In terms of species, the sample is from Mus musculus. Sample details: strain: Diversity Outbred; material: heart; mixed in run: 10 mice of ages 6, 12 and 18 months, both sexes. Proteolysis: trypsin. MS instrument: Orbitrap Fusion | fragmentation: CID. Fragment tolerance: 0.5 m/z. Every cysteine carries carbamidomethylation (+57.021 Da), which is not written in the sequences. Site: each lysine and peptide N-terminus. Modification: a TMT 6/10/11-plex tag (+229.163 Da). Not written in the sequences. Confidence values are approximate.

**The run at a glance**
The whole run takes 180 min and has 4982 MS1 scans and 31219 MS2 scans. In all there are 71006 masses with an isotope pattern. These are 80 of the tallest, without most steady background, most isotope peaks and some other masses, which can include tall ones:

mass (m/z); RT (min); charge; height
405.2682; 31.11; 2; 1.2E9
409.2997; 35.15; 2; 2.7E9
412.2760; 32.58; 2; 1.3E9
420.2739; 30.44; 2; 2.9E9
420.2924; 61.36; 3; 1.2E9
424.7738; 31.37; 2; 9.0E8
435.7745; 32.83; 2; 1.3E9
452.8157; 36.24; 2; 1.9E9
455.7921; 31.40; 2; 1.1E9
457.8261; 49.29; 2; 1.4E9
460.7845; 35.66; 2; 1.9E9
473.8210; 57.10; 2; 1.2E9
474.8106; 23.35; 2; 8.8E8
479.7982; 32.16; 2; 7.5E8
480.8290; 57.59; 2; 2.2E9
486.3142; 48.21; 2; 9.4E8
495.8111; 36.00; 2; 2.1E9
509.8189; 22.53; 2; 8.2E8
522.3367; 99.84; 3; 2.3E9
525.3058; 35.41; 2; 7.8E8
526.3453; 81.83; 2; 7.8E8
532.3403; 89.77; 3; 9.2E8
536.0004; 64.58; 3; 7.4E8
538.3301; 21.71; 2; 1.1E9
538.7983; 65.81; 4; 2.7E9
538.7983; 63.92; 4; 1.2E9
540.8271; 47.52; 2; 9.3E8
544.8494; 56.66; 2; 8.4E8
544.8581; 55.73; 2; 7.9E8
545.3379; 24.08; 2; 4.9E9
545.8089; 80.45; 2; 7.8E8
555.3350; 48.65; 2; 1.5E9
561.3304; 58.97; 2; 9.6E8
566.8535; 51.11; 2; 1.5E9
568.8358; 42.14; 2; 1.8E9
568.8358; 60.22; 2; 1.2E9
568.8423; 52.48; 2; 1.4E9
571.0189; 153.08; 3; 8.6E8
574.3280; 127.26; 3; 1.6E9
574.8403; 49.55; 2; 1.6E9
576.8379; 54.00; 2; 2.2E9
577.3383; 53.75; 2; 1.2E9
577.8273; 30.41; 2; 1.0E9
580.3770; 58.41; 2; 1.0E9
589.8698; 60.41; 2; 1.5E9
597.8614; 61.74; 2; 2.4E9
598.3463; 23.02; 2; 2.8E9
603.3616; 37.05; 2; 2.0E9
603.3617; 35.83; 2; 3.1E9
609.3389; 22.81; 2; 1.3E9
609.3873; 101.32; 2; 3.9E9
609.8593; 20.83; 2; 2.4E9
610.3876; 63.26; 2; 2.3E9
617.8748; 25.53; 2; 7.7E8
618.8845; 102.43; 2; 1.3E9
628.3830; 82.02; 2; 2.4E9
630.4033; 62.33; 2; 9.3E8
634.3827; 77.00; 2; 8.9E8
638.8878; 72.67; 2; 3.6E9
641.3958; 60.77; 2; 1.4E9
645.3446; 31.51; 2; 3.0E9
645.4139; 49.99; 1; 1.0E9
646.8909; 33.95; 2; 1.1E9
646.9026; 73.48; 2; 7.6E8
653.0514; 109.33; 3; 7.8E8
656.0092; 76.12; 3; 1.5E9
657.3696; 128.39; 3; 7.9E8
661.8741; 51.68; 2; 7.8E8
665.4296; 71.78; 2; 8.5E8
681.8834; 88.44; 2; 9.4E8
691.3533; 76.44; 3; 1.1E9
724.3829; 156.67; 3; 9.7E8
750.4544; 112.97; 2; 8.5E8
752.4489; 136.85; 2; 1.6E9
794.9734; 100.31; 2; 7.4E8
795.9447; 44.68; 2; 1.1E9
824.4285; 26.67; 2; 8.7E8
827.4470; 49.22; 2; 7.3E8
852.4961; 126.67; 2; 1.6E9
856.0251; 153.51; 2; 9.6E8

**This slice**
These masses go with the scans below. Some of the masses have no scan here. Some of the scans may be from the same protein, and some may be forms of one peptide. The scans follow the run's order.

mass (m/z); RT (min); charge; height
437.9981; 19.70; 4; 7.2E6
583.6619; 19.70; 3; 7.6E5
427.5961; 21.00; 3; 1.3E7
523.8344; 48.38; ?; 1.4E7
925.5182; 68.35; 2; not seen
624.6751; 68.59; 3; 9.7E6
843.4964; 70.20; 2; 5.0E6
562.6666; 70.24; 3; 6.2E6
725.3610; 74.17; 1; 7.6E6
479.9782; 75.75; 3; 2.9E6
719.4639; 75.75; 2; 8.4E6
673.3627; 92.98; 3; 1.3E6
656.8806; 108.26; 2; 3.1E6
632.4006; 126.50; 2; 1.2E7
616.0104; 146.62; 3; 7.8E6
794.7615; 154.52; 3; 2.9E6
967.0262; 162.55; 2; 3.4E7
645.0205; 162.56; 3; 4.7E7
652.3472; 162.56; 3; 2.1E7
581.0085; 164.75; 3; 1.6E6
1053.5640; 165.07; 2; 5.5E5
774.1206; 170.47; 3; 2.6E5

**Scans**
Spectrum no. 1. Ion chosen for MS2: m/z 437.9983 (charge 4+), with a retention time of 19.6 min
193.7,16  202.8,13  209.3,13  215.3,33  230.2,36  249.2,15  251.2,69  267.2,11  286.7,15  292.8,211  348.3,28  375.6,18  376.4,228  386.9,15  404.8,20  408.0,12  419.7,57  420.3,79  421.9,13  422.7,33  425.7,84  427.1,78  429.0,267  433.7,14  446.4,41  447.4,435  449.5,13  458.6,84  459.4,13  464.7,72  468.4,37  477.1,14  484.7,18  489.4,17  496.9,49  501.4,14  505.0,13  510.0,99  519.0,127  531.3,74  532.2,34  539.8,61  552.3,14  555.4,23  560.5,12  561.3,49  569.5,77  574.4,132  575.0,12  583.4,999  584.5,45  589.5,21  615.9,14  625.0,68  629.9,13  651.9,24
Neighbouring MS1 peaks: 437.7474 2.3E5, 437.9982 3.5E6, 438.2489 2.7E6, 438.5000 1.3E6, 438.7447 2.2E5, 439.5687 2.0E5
ID: RDAVTYTEHAK (confidence 0.99)
Source protein: Histone H4 (H4c1, P62806)
Interpreted peaks: 292.8: y3^2, 376.4: y1, 447.4: y2, 468.4: b6^2, 510.0: b7-H2O^2, 519.0: b7^2, 539.8: y7^2, 555.4: b3-NH3, 574.4: b8-H2O^2, 583.4: b8^2, 589.5: y8^2, 625.0: y9^2, 651.9: b9^2

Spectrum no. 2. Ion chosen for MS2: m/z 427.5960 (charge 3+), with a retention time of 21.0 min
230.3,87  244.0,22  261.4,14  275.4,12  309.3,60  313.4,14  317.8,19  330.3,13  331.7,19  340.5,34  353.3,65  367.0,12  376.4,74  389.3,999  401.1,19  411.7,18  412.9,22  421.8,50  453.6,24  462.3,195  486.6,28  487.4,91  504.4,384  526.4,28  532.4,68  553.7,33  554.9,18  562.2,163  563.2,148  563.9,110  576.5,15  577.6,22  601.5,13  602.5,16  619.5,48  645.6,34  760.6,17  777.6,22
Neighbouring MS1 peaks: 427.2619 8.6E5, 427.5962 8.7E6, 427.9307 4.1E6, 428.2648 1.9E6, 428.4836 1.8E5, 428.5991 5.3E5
ID: no confident match

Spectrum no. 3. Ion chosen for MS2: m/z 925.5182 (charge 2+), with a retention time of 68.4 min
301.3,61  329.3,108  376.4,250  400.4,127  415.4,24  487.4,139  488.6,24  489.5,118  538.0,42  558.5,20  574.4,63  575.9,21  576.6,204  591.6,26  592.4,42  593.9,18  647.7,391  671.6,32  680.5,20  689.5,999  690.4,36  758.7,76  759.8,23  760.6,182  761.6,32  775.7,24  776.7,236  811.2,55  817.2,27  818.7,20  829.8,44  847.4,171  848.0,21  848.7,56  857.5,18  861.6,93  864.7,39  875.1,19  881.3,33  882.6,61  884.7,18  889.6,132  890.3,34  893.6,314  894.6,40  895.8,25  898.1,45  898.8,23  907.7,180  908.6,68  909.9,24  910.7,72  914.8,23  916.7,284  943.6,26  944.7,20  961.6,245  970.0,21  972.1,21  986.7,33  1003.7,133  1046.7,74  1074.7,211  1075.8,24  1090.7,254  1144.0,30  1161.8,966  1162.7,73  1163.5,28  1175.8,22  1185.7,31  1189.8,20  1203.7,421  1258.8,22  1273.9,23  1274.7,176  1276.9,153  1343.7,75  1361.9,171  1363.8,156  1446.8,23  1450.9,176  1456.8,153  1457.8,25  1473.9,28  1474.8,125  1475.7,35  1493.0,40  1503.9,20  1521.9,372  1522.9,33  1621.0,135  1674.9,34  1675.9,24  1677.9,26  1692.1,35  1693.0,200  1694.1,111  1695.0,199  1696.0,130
ID: VASSDASNIEASIK (confidence 0.99)
Source protein: Acyl-Coenzyme A dehydrogenase family, member 12 (Acad12, D3Z7X0)
Interpreted peaks: 301.3: a1, 329.3: b1, 376.4: y1, 400.4: b2, 487.4: b3, 488.6: b3+i, 489.5: y2, 558.5: y3-H2O, 574.4: b4, 576.6: y3, 647.7: y4, 671.6: b5-H2O, 689.5: b5, 690.4: b5+i, 760.6: b6, 776.7: y5, 889.6: y6, 916.7: precursor-H2O^2, 943.6: b8-H2O, 961.6: b8, 986.7: y7-NH3, 1003.7: y7, 1046.7: a9, 1074.7: b9, 1075.8: b9+i, 1090.7: y8, 1161.8: y9, 1162.7: y9+i, 1185.7: b10-H2O, 1203.7: b10, 1258.8: y10-H2O, 1274.7: b11, 1276.9: y10, 1343.7: b12-H2O, 1361.9: b12, 1363.8: y11, 1446.8: a13, 1450.9: y12, 1456.8: b13-H2O, 1474.8: b13, 1475.7: b13+i, 1503.9: y13-H2O, 1521.9: y13, 1522.9: y13+i

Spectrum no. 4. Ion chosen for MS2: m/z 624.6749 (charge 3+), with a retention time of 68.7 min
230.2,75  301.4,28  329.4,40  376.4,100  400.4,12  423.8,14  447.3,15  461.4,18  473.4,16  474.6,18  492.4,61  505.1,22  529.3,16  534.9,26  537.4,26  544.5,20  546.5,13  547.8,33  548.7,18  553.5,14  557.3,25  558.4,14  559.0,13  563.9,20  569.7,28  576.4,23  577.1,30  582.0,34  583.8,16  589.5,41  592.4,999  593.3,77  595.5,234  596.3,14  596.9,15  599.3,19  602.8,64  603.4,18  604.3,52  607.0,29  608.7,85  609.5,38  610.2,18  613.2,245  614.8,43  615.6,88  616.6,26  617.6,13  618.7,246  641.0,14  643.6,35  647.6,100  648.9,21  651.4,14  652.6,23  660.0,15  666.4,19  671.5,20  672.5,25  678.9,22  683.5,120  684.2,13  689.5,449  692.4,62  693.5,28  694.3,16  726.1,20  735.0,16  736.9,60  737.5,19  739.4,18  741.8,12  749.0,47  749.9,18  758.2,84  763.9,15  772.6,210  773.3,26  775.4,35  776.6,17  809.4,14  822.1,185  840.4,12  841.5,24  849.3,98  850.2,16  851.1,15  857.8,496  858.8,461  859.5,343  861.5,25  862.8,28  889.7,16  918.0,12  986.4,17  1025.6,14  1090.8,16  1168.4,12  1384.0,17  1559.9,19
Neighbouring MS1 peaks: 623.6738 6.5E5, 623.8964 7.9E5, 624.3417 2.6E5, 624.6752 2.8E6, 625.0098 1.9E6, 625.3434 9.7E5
ID: unknown

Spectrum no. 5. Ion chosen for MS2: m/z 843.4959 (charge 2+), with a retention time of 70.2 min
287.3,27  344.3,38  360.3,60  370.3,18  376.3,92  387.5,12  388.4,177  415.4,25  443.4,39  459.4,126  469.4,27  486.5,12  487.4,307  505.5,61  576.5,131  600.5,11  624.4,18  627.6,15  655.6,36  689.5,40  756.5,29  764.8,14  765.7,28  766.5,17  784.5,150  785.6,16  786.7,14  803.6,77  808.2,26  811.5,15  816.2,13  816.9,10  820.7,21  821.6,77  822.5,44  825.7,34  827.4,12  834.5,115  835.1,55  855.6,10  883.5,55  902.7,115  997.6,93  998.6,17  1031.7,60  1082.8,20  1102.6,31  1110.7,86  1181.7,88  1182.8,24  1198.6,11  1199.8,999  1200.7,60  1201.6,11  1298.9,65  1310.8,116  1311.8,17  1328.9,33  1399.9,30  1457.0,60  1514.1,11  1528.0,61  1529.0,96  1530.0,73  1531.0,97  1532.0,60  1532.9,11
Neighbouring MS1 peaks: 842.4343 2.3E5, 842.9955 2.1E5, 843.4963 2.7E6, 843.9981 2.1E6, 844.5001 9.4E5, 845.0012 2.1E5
ID: GTVPAEVNIAEK (confidence 0.99)
Source protein: Cardiomyopathy-associated protein 5 (Cmya5, Q70KF4)
Interpreted peaks: 287.3: b1, 360.3: a2, 376.3: y1, 388.4: b2, 459.4: a3, 469.4: b3-H2O, 487.4: b3, 505.5: y2, 576.5: y3, 655.6: b5, 689.5: y4, 756.5: a6, 766.5: b6-H2O, 784.5: b6, 803.6: y5, 834.5: precursor-H2O^2, 883.5: b7, 902.7: y6, 997.6: b8, 998.6: b8+i, 1031.7: y7, 1102.6: y8, 1110.7: b9, 1181.7: b10, 1199.8: y9, 1200.7: y9+i, 1298.9: y10, 1310.8: b11, 1311.8: b11+i, 1399.9: y11

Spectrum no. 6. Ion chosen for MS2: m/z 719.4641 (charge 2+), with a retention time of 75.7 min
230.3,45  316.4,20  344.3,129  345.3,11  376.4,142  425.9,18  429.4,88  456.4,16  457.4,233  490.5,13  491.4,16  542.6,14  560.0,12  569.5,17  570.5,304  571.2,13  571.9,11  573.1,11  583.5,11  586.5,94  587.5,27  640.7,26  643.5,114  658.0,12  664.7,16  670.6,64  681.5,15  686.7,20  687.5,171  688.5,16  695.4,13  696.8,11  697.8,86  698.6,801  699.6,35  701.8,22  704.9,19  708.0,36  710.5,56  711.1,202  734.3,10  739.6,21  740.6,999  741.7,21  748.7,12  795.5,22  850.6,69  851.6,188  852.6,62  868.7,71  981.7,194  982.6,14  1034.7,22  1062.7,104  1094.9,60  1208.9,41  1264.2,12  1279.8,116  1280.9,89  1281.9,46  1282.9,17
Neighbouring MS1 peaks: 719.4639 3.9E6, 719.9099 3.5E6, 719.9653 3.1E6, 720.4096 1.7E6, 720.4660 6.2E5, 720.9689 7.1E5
ID: NIIQPGPIK (confidence 0.99)
Source protein: 2,4-dienoyl-CoA reductase [(3E)-enoyl-CoA-producing], mitochondrial (Decr1, Q9CQ62)
Interpreted peaks: 344.3: b1, 376.4: y1, 429.4: a2, 457.4: b2, 570.5: b3, 586.5: y3, 587.5: y3+i, 643.5: y4, 670.6: a4, 698.6: b4, 699.6: b4+i, 710.5: precursor-H2O^2, 740.6: y5, 741.7: y5+i, 795.5: b5, 850.6: y6-H2O, 851.6: y6-NH3, 852.6: b6, 868.7: y6, 981.7: y7, 982.6: y7+i, 1034.7: a8, 1062.7: b8, 1094.9: y8

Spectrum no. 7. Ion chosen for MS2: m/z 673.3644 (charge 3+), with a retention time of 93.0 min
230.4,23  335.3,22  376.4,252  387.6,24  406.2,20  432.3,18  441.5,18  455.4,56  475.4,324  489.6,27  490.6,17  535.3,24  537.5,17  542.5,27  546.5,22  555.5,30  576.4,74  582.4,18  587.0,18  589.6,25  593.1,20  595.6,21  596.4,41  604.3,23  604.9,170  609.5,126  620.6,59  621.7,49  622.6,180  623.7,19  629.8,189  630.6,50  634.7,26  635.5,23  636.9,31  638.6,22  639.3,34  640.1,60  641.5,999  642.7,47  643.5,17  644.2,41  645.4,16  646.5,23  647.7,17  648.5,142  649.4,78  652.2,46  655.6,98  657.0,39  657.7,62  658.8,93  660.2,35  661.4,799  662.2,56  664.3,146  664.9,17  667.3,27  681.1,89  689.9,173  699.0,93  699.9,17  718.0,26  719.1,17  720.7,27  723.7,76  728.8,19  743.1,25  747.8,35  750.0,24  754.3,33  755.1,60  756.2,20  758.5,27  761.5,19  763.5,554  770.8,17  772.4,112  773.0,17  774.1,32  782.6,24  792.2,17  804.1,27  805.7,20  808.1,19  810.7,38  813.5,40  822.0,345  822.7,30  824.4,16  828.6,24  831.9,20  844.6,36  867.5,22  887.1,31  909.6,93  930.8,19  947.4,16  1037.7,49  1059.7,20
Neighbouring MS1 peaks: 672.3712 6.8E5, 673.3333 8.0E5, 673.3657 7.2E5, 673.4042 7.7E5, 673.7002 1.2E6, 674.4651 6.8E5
ID: QMSSFVQNGSTFVK (confidence 0.99)
Source protein: Glycogen debranching enzyme (Agl, F8VPN4)
Interpreted peaks: 376.4: y1, 475.4: y2, 489.6: b2, 555.5: y8^2, 604.9: y9^2 or b9^2, 622.6: y3, 623.7: y3+i, 646.5: b4-NH3, 648.5: b10^2, 689.9: b11-H2O^2, 699.0: b11^2, 723.7: y4, 763.5: b12-H2O^2, 772.4: b12^2, 822.0: b13^2, 867.5: y6, 909.6: b6, 1037.7: b7

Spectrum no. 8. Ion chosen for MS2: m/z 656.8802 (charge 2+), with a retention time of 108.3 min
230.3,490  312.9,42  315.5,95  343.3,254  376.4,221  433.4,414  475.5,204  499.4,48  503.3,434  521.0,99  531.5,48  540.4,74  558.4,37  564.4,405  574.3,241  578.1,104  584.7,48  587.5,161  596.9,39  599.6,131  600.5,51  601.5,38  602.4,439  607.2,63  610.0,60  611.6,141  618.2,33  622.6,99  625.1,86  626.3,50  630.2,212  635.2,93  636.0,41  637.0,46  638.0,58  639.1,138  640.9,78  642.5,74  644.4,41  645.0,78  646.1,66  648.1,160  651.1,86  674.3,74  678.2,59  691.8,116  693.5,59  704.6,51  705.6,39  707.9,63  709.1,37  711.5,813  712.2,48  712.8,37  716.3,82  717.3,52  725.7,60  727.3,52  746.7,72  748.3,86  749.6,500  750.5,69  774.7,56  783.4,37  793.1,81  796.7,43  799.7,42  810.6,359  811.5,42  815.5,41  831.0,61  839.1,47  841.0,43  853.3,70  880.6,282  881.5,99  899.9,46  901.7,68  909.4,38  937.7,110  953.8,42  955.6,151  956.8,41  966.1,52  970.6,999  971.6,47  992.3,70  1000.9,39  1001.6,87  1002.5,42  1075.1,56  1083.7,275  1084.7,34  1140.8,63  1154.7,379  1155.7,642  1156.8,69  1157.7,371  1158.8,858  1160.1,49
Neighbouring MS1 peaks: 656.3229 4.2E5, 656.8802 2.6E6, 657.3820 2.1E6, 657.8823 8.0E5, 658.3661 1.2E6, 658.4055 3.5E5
ID: LCVFMGK (confidence 0.99)
Source protein: Acyl-Coenzyme A dehydrogenase family, member 12 (Acad12, D3Z7X0)
Interpreted peaks: 315.5: a1, 343.3: b1, 376.4: y1, 433.4: y2, 475.5: a2, 503.3: b2, 564.4: y3, 574.3: a3, 602.4: b3, 648.1: precursor-H2O^2, 693.5: y4-H2O, 711.5: y4, 749.6: b4, 750.5: b4+i, 810.6: y5, 811.5: y5+i, 880.6: b5, 881.5: b5+i, 937.7: b6, 970.6: y6, 971.6: y6+i

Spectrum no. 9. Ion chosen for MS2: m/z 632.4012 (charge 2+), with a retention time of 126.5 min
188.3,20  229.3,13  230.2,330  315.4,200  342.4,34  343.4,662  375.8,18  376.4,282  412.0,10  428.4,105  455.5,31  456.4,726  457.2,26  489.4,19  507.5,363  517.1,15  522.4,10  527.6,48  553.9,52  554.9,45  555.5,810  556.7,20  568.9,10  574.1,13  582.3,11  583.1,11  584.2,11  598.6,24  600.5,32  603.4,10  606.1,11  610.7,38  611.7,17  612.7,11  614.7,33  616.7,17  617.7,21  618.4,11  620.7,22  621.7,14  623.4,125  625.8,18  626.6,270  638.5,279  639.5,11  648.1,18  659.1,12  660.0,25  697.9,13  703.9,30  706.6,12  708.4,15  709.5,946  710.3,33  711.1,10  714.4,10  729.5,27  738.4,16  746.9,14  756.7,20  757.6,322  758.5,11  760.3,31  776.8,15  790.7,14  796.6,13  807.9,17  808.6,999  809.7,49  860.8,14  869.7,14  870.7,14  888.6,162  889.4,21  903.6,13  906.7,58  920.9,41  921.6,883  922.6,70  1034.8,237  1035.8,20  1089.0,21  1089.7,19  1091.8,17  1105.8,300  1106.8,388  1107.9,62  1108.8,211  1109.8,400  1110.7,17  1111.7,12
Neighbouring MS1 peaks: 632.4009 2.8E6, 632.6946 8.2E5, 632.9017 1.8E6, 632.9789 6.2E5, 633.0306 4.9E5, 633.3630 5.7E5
ID: LIVAMMK (confidence 0.99)
Source protein: Annexin A5 (Anxa5, P48036)
Interpreted peaks: 315.4: a1, 343.4: b1, 376.4: y1, 428.4: a2, 456.4: b2, 457.2: b2+i, 507.5: y2, 527.6: a3, 555.5: b3, 556.7: b3+i, 598.6: a4, 623.4: precursor-H2O^2, 626.6: b4, 638.5: y3, 639.5: y3+i, 709.5: y4, 729.5: a5, 757.6: b5, 758.5: b5+i, 808.6: y5, 809.7: y5+i, 888.6: b6, 921.6: y6, 922.6: y6+i

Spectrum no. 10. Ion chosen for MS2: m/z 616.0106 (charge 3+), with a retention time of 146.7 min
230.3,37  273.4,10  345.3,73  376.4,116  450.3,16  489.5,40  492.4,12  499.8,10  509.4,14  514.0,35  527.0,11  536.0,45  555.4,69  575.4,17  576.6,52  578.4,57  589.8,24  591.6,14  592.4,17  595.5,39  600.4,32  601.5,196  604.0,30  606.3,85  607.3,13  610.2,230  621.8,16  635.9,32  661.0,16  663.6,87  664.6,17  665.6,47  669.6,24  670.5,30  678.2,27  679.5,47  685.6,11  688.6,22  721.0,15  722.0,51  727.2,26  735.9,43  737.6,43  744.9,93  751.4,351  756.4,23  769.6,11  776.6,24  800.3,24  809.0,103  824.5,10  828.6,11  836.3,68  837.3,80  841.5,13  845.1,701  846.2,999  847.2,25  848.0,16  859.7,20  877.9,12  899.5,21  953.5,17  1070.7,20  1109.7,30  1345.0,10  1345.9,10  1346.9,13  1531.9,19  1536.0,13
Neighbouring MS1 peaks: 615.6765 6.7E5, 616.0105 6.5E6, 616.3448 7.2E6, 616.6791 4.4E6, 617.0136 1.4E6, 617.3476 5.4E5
ID: not identified

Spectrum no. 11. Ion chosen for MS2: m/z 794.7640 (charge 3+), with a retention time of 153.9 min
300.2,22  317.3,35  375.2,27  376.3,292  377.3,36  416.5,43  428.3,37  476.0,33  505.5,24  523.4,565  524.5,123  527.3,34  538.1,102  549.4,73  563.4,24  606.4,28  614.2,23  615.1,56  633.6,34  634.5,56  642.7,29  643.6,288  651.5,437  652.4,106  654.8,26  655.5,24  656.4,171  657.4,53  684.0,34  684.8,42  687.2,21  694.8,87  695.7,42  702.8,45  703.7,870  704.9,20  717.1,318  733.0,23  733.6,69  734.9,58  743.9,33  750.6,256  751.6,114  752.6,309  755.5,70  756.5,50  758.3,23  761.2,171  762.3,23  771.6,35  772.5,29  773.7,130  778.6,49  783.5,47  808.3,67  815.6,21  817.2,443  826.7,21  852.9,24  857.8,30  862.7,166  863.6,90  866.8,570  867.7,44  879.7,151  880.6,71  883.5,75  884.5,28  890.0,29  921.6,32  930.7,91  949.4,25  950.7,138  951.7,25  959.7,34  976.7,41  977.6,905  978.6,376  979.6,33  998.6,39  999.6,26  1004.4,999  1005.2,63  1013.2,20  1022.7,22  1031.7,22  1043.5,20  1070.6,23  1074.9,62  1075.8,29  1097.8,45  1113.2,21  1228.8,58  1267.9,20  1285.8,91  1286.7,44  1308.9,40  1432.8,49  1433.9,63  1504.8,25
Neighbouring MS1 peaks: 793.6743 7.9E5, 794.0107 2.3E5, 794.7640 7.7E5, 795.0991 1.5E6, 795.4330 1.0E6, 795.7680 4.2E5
ID: SVFGLEDPPGGFAEVQFK (confidence 0.99)
Source protein: Acyl-Coenzyme A dehydrogenase family, member 12 (Acad12, D3Z7X0)
Interpreted peaks: 317.3: b1, 376.3: y1, 377.3: y1+i, 416.5: b2, 523.4: y2, 524.5: y2+i, 538.1: b8^2, 563.4: b3, 643.6: b11^2, 651.5: y3, 652.4: y3+i, 703.7: y11^2, 717.1: b12^2, 750.6: y4, 751.6: y4+i, 752.6: b13^2, 761.2: y12^2, 817.2: b14^2, 862.7: b6, 863.6: b6+i, 866.8: b15^2, 879.7: y5, 880.6: y5+i, 930.7: b16^2, 950.7: y6, 951.7: y6+i, 977.6: b7, 978.6: b7+i, 1004.4: b17^2, 1097.8: y7, 1228.8: b10, 1285.8: b11, 1286.7: b11+i, 1308.9: y10, 1432.8: b12

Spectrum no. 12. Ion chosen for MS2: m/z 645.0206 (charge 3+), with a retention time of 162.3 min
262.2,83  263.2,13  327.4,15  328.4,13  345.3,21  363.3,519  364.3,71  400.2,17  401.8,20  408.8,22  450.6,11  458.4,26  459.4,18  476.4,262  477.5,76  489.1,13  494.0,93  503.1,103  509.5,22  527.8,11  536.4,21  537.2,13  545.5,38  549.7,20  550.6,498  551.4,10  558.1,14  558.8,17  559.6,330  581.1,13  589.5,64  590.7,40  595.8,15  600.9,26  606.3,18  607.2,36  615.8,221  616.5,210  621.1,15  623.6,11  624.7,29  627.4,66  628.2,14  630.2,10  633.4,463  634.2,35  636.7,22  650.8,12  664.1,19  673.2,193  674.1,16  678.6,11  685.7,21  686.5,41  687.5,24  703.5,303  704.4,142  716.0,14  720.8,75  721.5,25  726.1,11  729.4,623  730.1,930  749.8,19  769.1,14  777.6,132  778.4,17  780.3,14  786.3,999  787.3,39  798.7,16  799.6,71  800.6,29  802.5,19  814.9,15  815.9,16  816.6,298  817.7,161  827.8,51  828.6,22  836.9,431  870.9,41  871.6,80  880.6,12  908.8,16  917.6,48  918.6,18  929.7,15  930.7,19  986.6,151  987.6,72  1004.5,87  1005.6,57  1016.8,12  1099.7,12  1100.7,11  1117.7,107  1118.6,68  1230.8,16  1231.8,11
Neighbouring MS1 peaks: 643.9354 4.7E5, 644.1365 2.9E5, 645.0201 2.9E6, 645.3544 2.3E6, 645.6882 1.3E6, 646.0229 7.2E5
ID: GLGTDEDSILNLLTSR (confidence 0.99)
Source protein: Annexin A5 (Anxa5, P48036)
Interpreted peaks: 262.2: y2, 345.3: y3-H2O, 363.3: y3, 364.3: y3+i, 458.4: y4-H2O, 476.4: y4, 477.5: y4+i, 494.0: b8-H2O^2, 503.1: b8^2, 550.6: b9-H2O^2, 559.6: b9^2, 589.5: y5, 615.8: b10^2, 673.2: b11^2, 686.5: y6-NH3, 687.5: y6-NH3+i, 703.5: y6, 704.4: y6+i, 729.4: b12^2, 786.3: b13^2, 799.6: y7-NH3, 800.6: y7-NH3+i, 816.6: y7, 817.7: y7+i, 836.9: b14^2, 917.6: b7, 918.6: b7+i, 986.6: b8-H2O, 987.6: b8-H2O+i, 1004.5: b8, 1005.6: b8+i, 1117.7: b9, 1118.6: b9+i

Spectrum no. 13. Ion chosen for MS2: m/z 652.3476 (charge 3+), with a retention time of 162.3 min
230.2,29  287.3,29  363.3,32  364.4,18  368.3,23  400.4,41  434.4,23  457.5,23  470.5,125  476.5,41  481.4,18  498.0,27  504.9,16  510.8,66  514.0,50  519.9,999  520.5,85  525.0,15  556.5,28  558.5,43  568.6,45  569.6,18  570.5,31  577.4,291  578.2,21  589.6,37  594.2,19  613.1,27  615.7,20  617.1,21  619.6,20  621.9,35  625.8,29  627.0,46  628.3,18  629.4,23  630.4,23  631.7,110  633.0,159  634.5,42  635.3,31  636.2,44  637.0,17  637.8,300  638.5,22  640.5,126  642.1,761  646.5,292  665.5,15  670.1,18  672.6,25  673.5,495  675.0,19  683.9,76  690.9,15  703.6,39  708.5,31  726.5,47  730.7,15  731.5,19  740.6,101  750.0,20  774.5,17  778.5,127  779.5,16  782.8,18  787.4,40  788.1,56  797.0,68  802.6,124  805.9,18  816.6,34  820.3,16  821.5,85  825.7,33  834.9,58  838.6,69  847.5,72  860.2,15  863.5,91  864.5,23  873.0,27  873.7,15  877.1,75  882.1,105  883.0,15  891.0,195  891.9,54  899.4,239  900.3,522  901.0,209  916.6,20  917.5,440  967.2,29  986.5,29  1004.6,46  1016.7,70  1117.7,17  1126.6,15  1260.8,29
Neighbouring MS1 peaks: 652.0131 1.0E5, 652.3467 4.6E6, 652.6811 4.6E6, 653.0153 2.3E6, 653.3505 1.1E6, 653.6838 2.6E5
ID: no peptide assigned

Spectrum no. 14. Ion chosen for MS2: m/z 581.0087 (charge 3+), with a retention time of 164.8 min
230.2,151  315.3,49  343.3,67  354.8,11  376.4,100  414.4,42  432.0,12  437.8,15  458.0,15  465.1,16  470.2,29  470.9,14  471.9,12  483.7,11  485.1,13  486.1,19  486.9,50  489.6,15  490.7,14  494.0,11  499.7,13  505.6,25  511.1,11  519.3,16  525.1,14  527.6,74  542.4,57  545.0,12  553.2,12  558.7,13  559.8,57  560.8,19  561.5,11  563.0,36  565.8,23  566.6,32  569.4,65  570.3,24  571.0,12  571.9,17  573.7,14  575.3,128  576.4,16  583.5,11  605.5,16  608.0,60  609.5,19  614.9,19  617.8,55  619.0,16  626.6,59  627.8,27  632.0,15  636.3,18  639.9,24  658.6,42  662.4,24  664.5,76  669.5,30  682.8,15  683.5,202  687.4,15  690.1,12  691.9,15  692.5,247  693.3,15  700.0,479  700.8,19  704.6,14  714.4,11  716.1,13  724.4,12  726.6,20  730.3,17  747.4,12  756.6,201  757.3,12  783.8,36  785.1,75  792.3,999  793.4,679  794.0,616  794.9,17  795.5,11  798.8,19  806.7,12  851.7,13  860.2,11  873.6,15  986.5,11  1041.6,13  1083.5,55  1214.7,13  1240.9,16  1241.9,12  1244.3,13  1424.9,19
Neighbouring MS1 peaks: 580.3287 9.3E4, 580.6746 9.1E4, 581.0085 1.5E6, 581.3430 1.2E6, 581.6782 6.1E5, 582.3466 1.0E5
ID: none found

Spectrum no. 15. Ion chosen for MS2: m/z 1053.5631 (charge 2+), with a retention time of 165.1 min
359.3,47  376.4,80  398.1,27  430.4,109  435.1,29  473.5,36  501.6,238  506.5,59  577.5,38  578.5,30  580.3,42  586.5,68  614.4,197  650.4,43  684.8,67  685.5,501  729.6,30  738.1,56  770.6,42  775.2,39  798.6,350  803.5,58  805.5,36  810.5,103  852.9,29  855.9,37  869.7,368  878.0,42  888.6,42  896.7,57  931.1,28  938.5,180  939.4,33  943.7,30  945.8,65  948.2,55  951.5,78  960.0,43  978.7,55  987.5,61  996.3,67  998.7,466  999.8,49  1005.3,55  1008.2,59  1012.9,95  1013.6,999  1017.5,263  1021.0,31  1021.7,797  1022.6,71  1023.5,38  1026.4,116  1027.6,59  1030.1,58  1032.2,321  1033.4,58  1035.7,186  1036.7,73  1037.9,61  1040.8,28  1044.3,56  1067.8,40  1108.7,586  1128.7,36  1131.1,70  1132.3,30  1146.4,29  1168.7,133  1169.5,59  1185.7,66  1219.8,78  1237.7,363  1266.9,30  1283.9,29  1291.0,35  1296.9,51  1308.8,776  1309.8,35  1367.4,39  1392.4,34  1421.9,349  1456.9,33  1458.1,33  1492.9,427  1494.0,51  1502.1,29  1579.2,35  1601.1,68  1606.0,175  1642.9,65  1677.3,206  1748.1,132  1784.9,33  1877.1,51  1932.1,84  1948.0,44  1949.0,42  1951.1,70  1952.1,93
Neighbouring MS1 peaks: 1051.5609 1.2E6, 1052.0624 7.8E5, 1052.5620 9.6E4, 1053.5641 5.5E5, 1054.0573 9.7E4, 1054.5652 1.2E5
ID: EAALALAEGLQCGSALFR (confidence 0.99)
Source protein: Deoxyhypusine hydroxylase (Dohh, Q99LN9)
Interpreted peaks: 359.3: b1, 430.4: b2, 473.5: a3, 501.6: b3, 506.5: y4, 586.5: a4, 614.4: b4, 650.4: y6, 685.5: b5, 770.6: a6, 798.6: b6, 803.5: y15^2, 810.5: y7, 869.7: b7, 938.5: y8, 939.4: y8+i, 998.7: b8, 999.8: b8+i, 1108.7: y10, 1168.7: b10, 1219.8: y11-H2O, 1237.7: y11, 1296.9: b11, 1308.8: y12, 1309.8: y12+i, 1421.9: y13, 1456.9: b12, 1458.1: b12+i, 1492.9: y14, 1494.0: y14+i, 1606.0: y15, 1748.1: y17, 1932.1: b17

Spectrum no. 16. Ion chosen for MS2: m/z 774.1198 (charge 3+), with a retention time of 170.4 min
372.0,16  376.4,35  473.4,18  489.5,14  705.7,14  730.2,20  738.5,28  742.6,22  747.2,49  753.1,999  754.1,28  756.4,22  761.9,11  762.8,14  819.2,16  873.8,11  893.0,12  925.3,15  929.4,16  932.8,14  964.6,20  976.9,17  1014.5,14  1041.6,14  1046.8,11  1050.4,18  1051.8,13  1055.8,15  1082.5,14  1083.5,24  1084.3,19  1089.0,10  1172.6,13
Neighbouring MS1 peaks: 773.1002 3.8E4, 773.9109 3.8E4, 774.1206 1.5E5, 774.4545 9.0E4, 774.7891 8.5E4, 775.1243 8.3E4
ID: YAGLQGLM[+15.9949]SVLAEIRPK (confidence 0.90)
Source protein: Glycogen debranching enzyme (Agl, F8VPN4)
Interpreted peaks: 376.4: y1, 742.6: y4

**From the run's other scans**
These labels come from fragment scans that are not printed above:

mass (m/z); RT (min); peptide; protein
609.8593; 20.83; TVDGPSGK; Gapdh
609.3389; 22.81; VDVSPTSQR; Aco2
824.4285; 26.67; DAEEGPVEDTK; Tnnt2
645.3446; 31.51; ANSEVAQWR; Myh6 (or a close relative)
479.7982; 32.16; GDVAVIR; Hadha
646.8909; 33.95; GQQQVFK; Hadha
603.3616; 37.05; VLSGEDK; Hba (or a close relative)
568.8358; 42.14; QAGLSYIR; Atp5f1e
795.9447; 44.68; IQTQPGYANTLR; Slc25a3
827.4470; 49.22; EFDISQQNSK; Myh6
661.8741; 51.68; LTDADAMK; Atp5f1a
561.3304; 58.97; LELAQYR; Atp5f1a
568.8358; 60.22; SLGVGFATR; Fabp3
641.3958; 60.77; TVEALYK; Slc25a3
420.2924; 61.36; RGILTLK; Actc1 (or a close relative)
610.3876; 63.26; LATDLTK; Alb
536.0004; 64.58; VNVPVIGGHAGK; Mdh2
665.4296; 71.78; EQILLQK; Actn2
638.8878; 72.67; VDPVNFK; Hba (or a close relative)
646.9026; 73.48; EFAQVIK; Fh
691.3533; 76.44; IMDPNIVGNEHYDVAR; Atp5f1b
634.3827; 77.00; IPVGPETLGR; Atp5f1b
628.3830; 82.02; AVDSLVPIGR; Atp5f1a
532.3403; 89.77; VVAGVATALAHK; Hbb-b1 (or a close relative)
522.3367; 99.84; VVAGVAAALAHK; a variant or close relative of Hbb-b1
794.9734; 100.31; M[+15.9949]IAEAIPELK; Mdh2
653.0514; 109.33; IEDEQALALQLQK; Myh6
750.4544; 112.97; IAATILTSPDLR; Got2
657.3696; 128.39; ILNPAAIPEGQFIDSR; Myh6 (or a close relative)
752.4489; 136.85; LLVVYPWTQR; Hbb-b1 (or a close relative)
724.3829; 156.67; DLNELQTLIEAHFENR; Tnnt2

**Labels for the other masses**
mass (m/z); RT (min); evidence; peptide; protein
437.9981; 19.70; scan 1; RDAVTYTEHAK; H4c1
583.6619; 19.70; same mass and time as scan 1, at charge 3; RDAVTYTEHAK; H4c1
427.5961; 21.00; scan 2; unlabelled; -
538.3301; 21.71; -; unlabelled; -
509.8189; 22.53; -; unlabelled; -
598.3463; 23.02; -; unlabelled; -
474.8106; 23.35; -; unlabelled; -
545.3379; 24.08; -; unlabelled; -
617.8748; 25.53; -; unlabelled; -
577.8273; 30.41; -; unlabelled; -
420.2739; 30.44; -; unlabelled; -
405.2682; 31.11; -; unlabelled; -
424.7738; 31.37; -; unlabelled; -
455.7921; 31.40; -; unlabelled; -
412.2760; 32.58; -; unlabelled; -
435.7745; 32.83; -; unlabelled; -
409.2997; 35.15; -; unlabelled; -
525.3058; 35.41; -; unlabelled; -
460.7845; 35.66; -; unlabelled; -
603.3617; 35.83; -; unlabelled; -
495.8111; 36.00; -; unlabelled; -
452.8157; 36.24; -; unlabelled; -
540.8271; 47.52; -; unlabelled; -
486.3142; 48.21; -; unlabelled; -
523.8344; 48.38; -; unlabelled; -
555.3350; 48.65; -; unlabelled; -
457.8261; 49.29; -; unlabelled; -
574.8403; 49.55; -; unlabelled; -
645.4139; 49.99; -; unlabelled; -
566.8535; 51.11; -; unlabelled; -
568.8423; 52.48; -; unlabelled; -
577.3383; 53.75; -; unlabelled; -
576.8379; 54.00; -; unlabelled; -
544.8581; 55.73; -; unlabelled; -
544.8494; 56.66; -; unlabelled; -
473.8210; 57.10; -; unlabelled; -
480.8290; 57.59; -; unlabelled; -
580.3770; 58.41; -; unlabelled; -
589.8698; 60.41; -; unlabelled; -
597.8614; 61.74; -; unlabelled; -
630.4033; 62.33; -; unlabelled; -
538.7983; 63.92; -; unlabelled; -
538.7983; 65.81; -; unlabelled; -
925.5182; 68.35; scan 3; VASSDASNIEASIK; Acad12
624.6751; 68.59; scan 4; unlabelled; -
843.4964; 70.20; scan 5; GTVPAEVNIAEK; Cmya5
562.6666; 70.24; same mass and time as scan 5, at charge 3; GTVPAEVNIAEK; Cmya5
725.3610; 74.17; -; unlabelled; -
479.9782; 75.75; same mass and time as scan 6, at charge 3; NIIQPGPIK; Decr1
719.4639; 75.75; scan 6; NIIQPGPIK; Decr1
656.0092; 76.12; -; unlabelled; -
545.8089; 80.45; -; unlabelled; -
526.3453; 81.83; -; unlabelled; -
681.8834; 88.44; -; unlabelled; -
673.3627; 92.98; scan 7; QMSSFVQNGSTFVK; Agl
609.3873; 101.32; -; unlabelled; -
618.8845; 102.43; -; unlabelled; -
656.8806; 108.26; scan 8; LCVFMGK; Acad12
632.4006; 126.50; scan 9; LIVAMMK; Anxa5
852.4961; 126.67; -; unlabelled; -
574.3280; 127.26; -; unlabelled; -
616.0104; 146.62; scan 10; unlabelled; -
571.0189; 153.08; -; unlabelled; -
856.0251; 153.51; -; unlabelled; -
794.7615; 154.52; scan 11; SVFGLEDPPGGFAEVQFK; Acad12
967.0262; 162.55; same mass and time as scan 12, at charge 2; GLGTDEDSILNLLTSR; Anxa5
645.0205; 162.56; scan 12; GLGTDEDSILNLLTSR; Anxa5
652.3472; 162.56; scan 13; unlabelled; -
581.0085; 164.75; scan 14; unlabelled; -
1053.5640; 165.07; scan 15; EAALALAEGLQCGSALFR; Dohh
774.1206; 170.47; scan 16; YAGLQGLM[+15.9949]SVLAEIRPK; Agl

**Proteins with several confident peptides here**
- Scans 3, 8 and 11: 3 peptides of Acyl-Coenzyme A dehydrogenase family, member 12 (Acad12, D3Z7X0). These scans cover residues 290-303, 328-334 and 364-381 of its 555 residues.
- Scans 7 and 16: 2 peptides of Glycogen debranching enzyme (Agl, F8VPN4). These scans cover residues 933-949 and 1025-1038 of its 1532 residues.
- Scans 9 and 12: 2 peptides of Annexin A5 (Anxa5, P48036). These scans cover residues 28-43 and 78-84 of its 319 residues.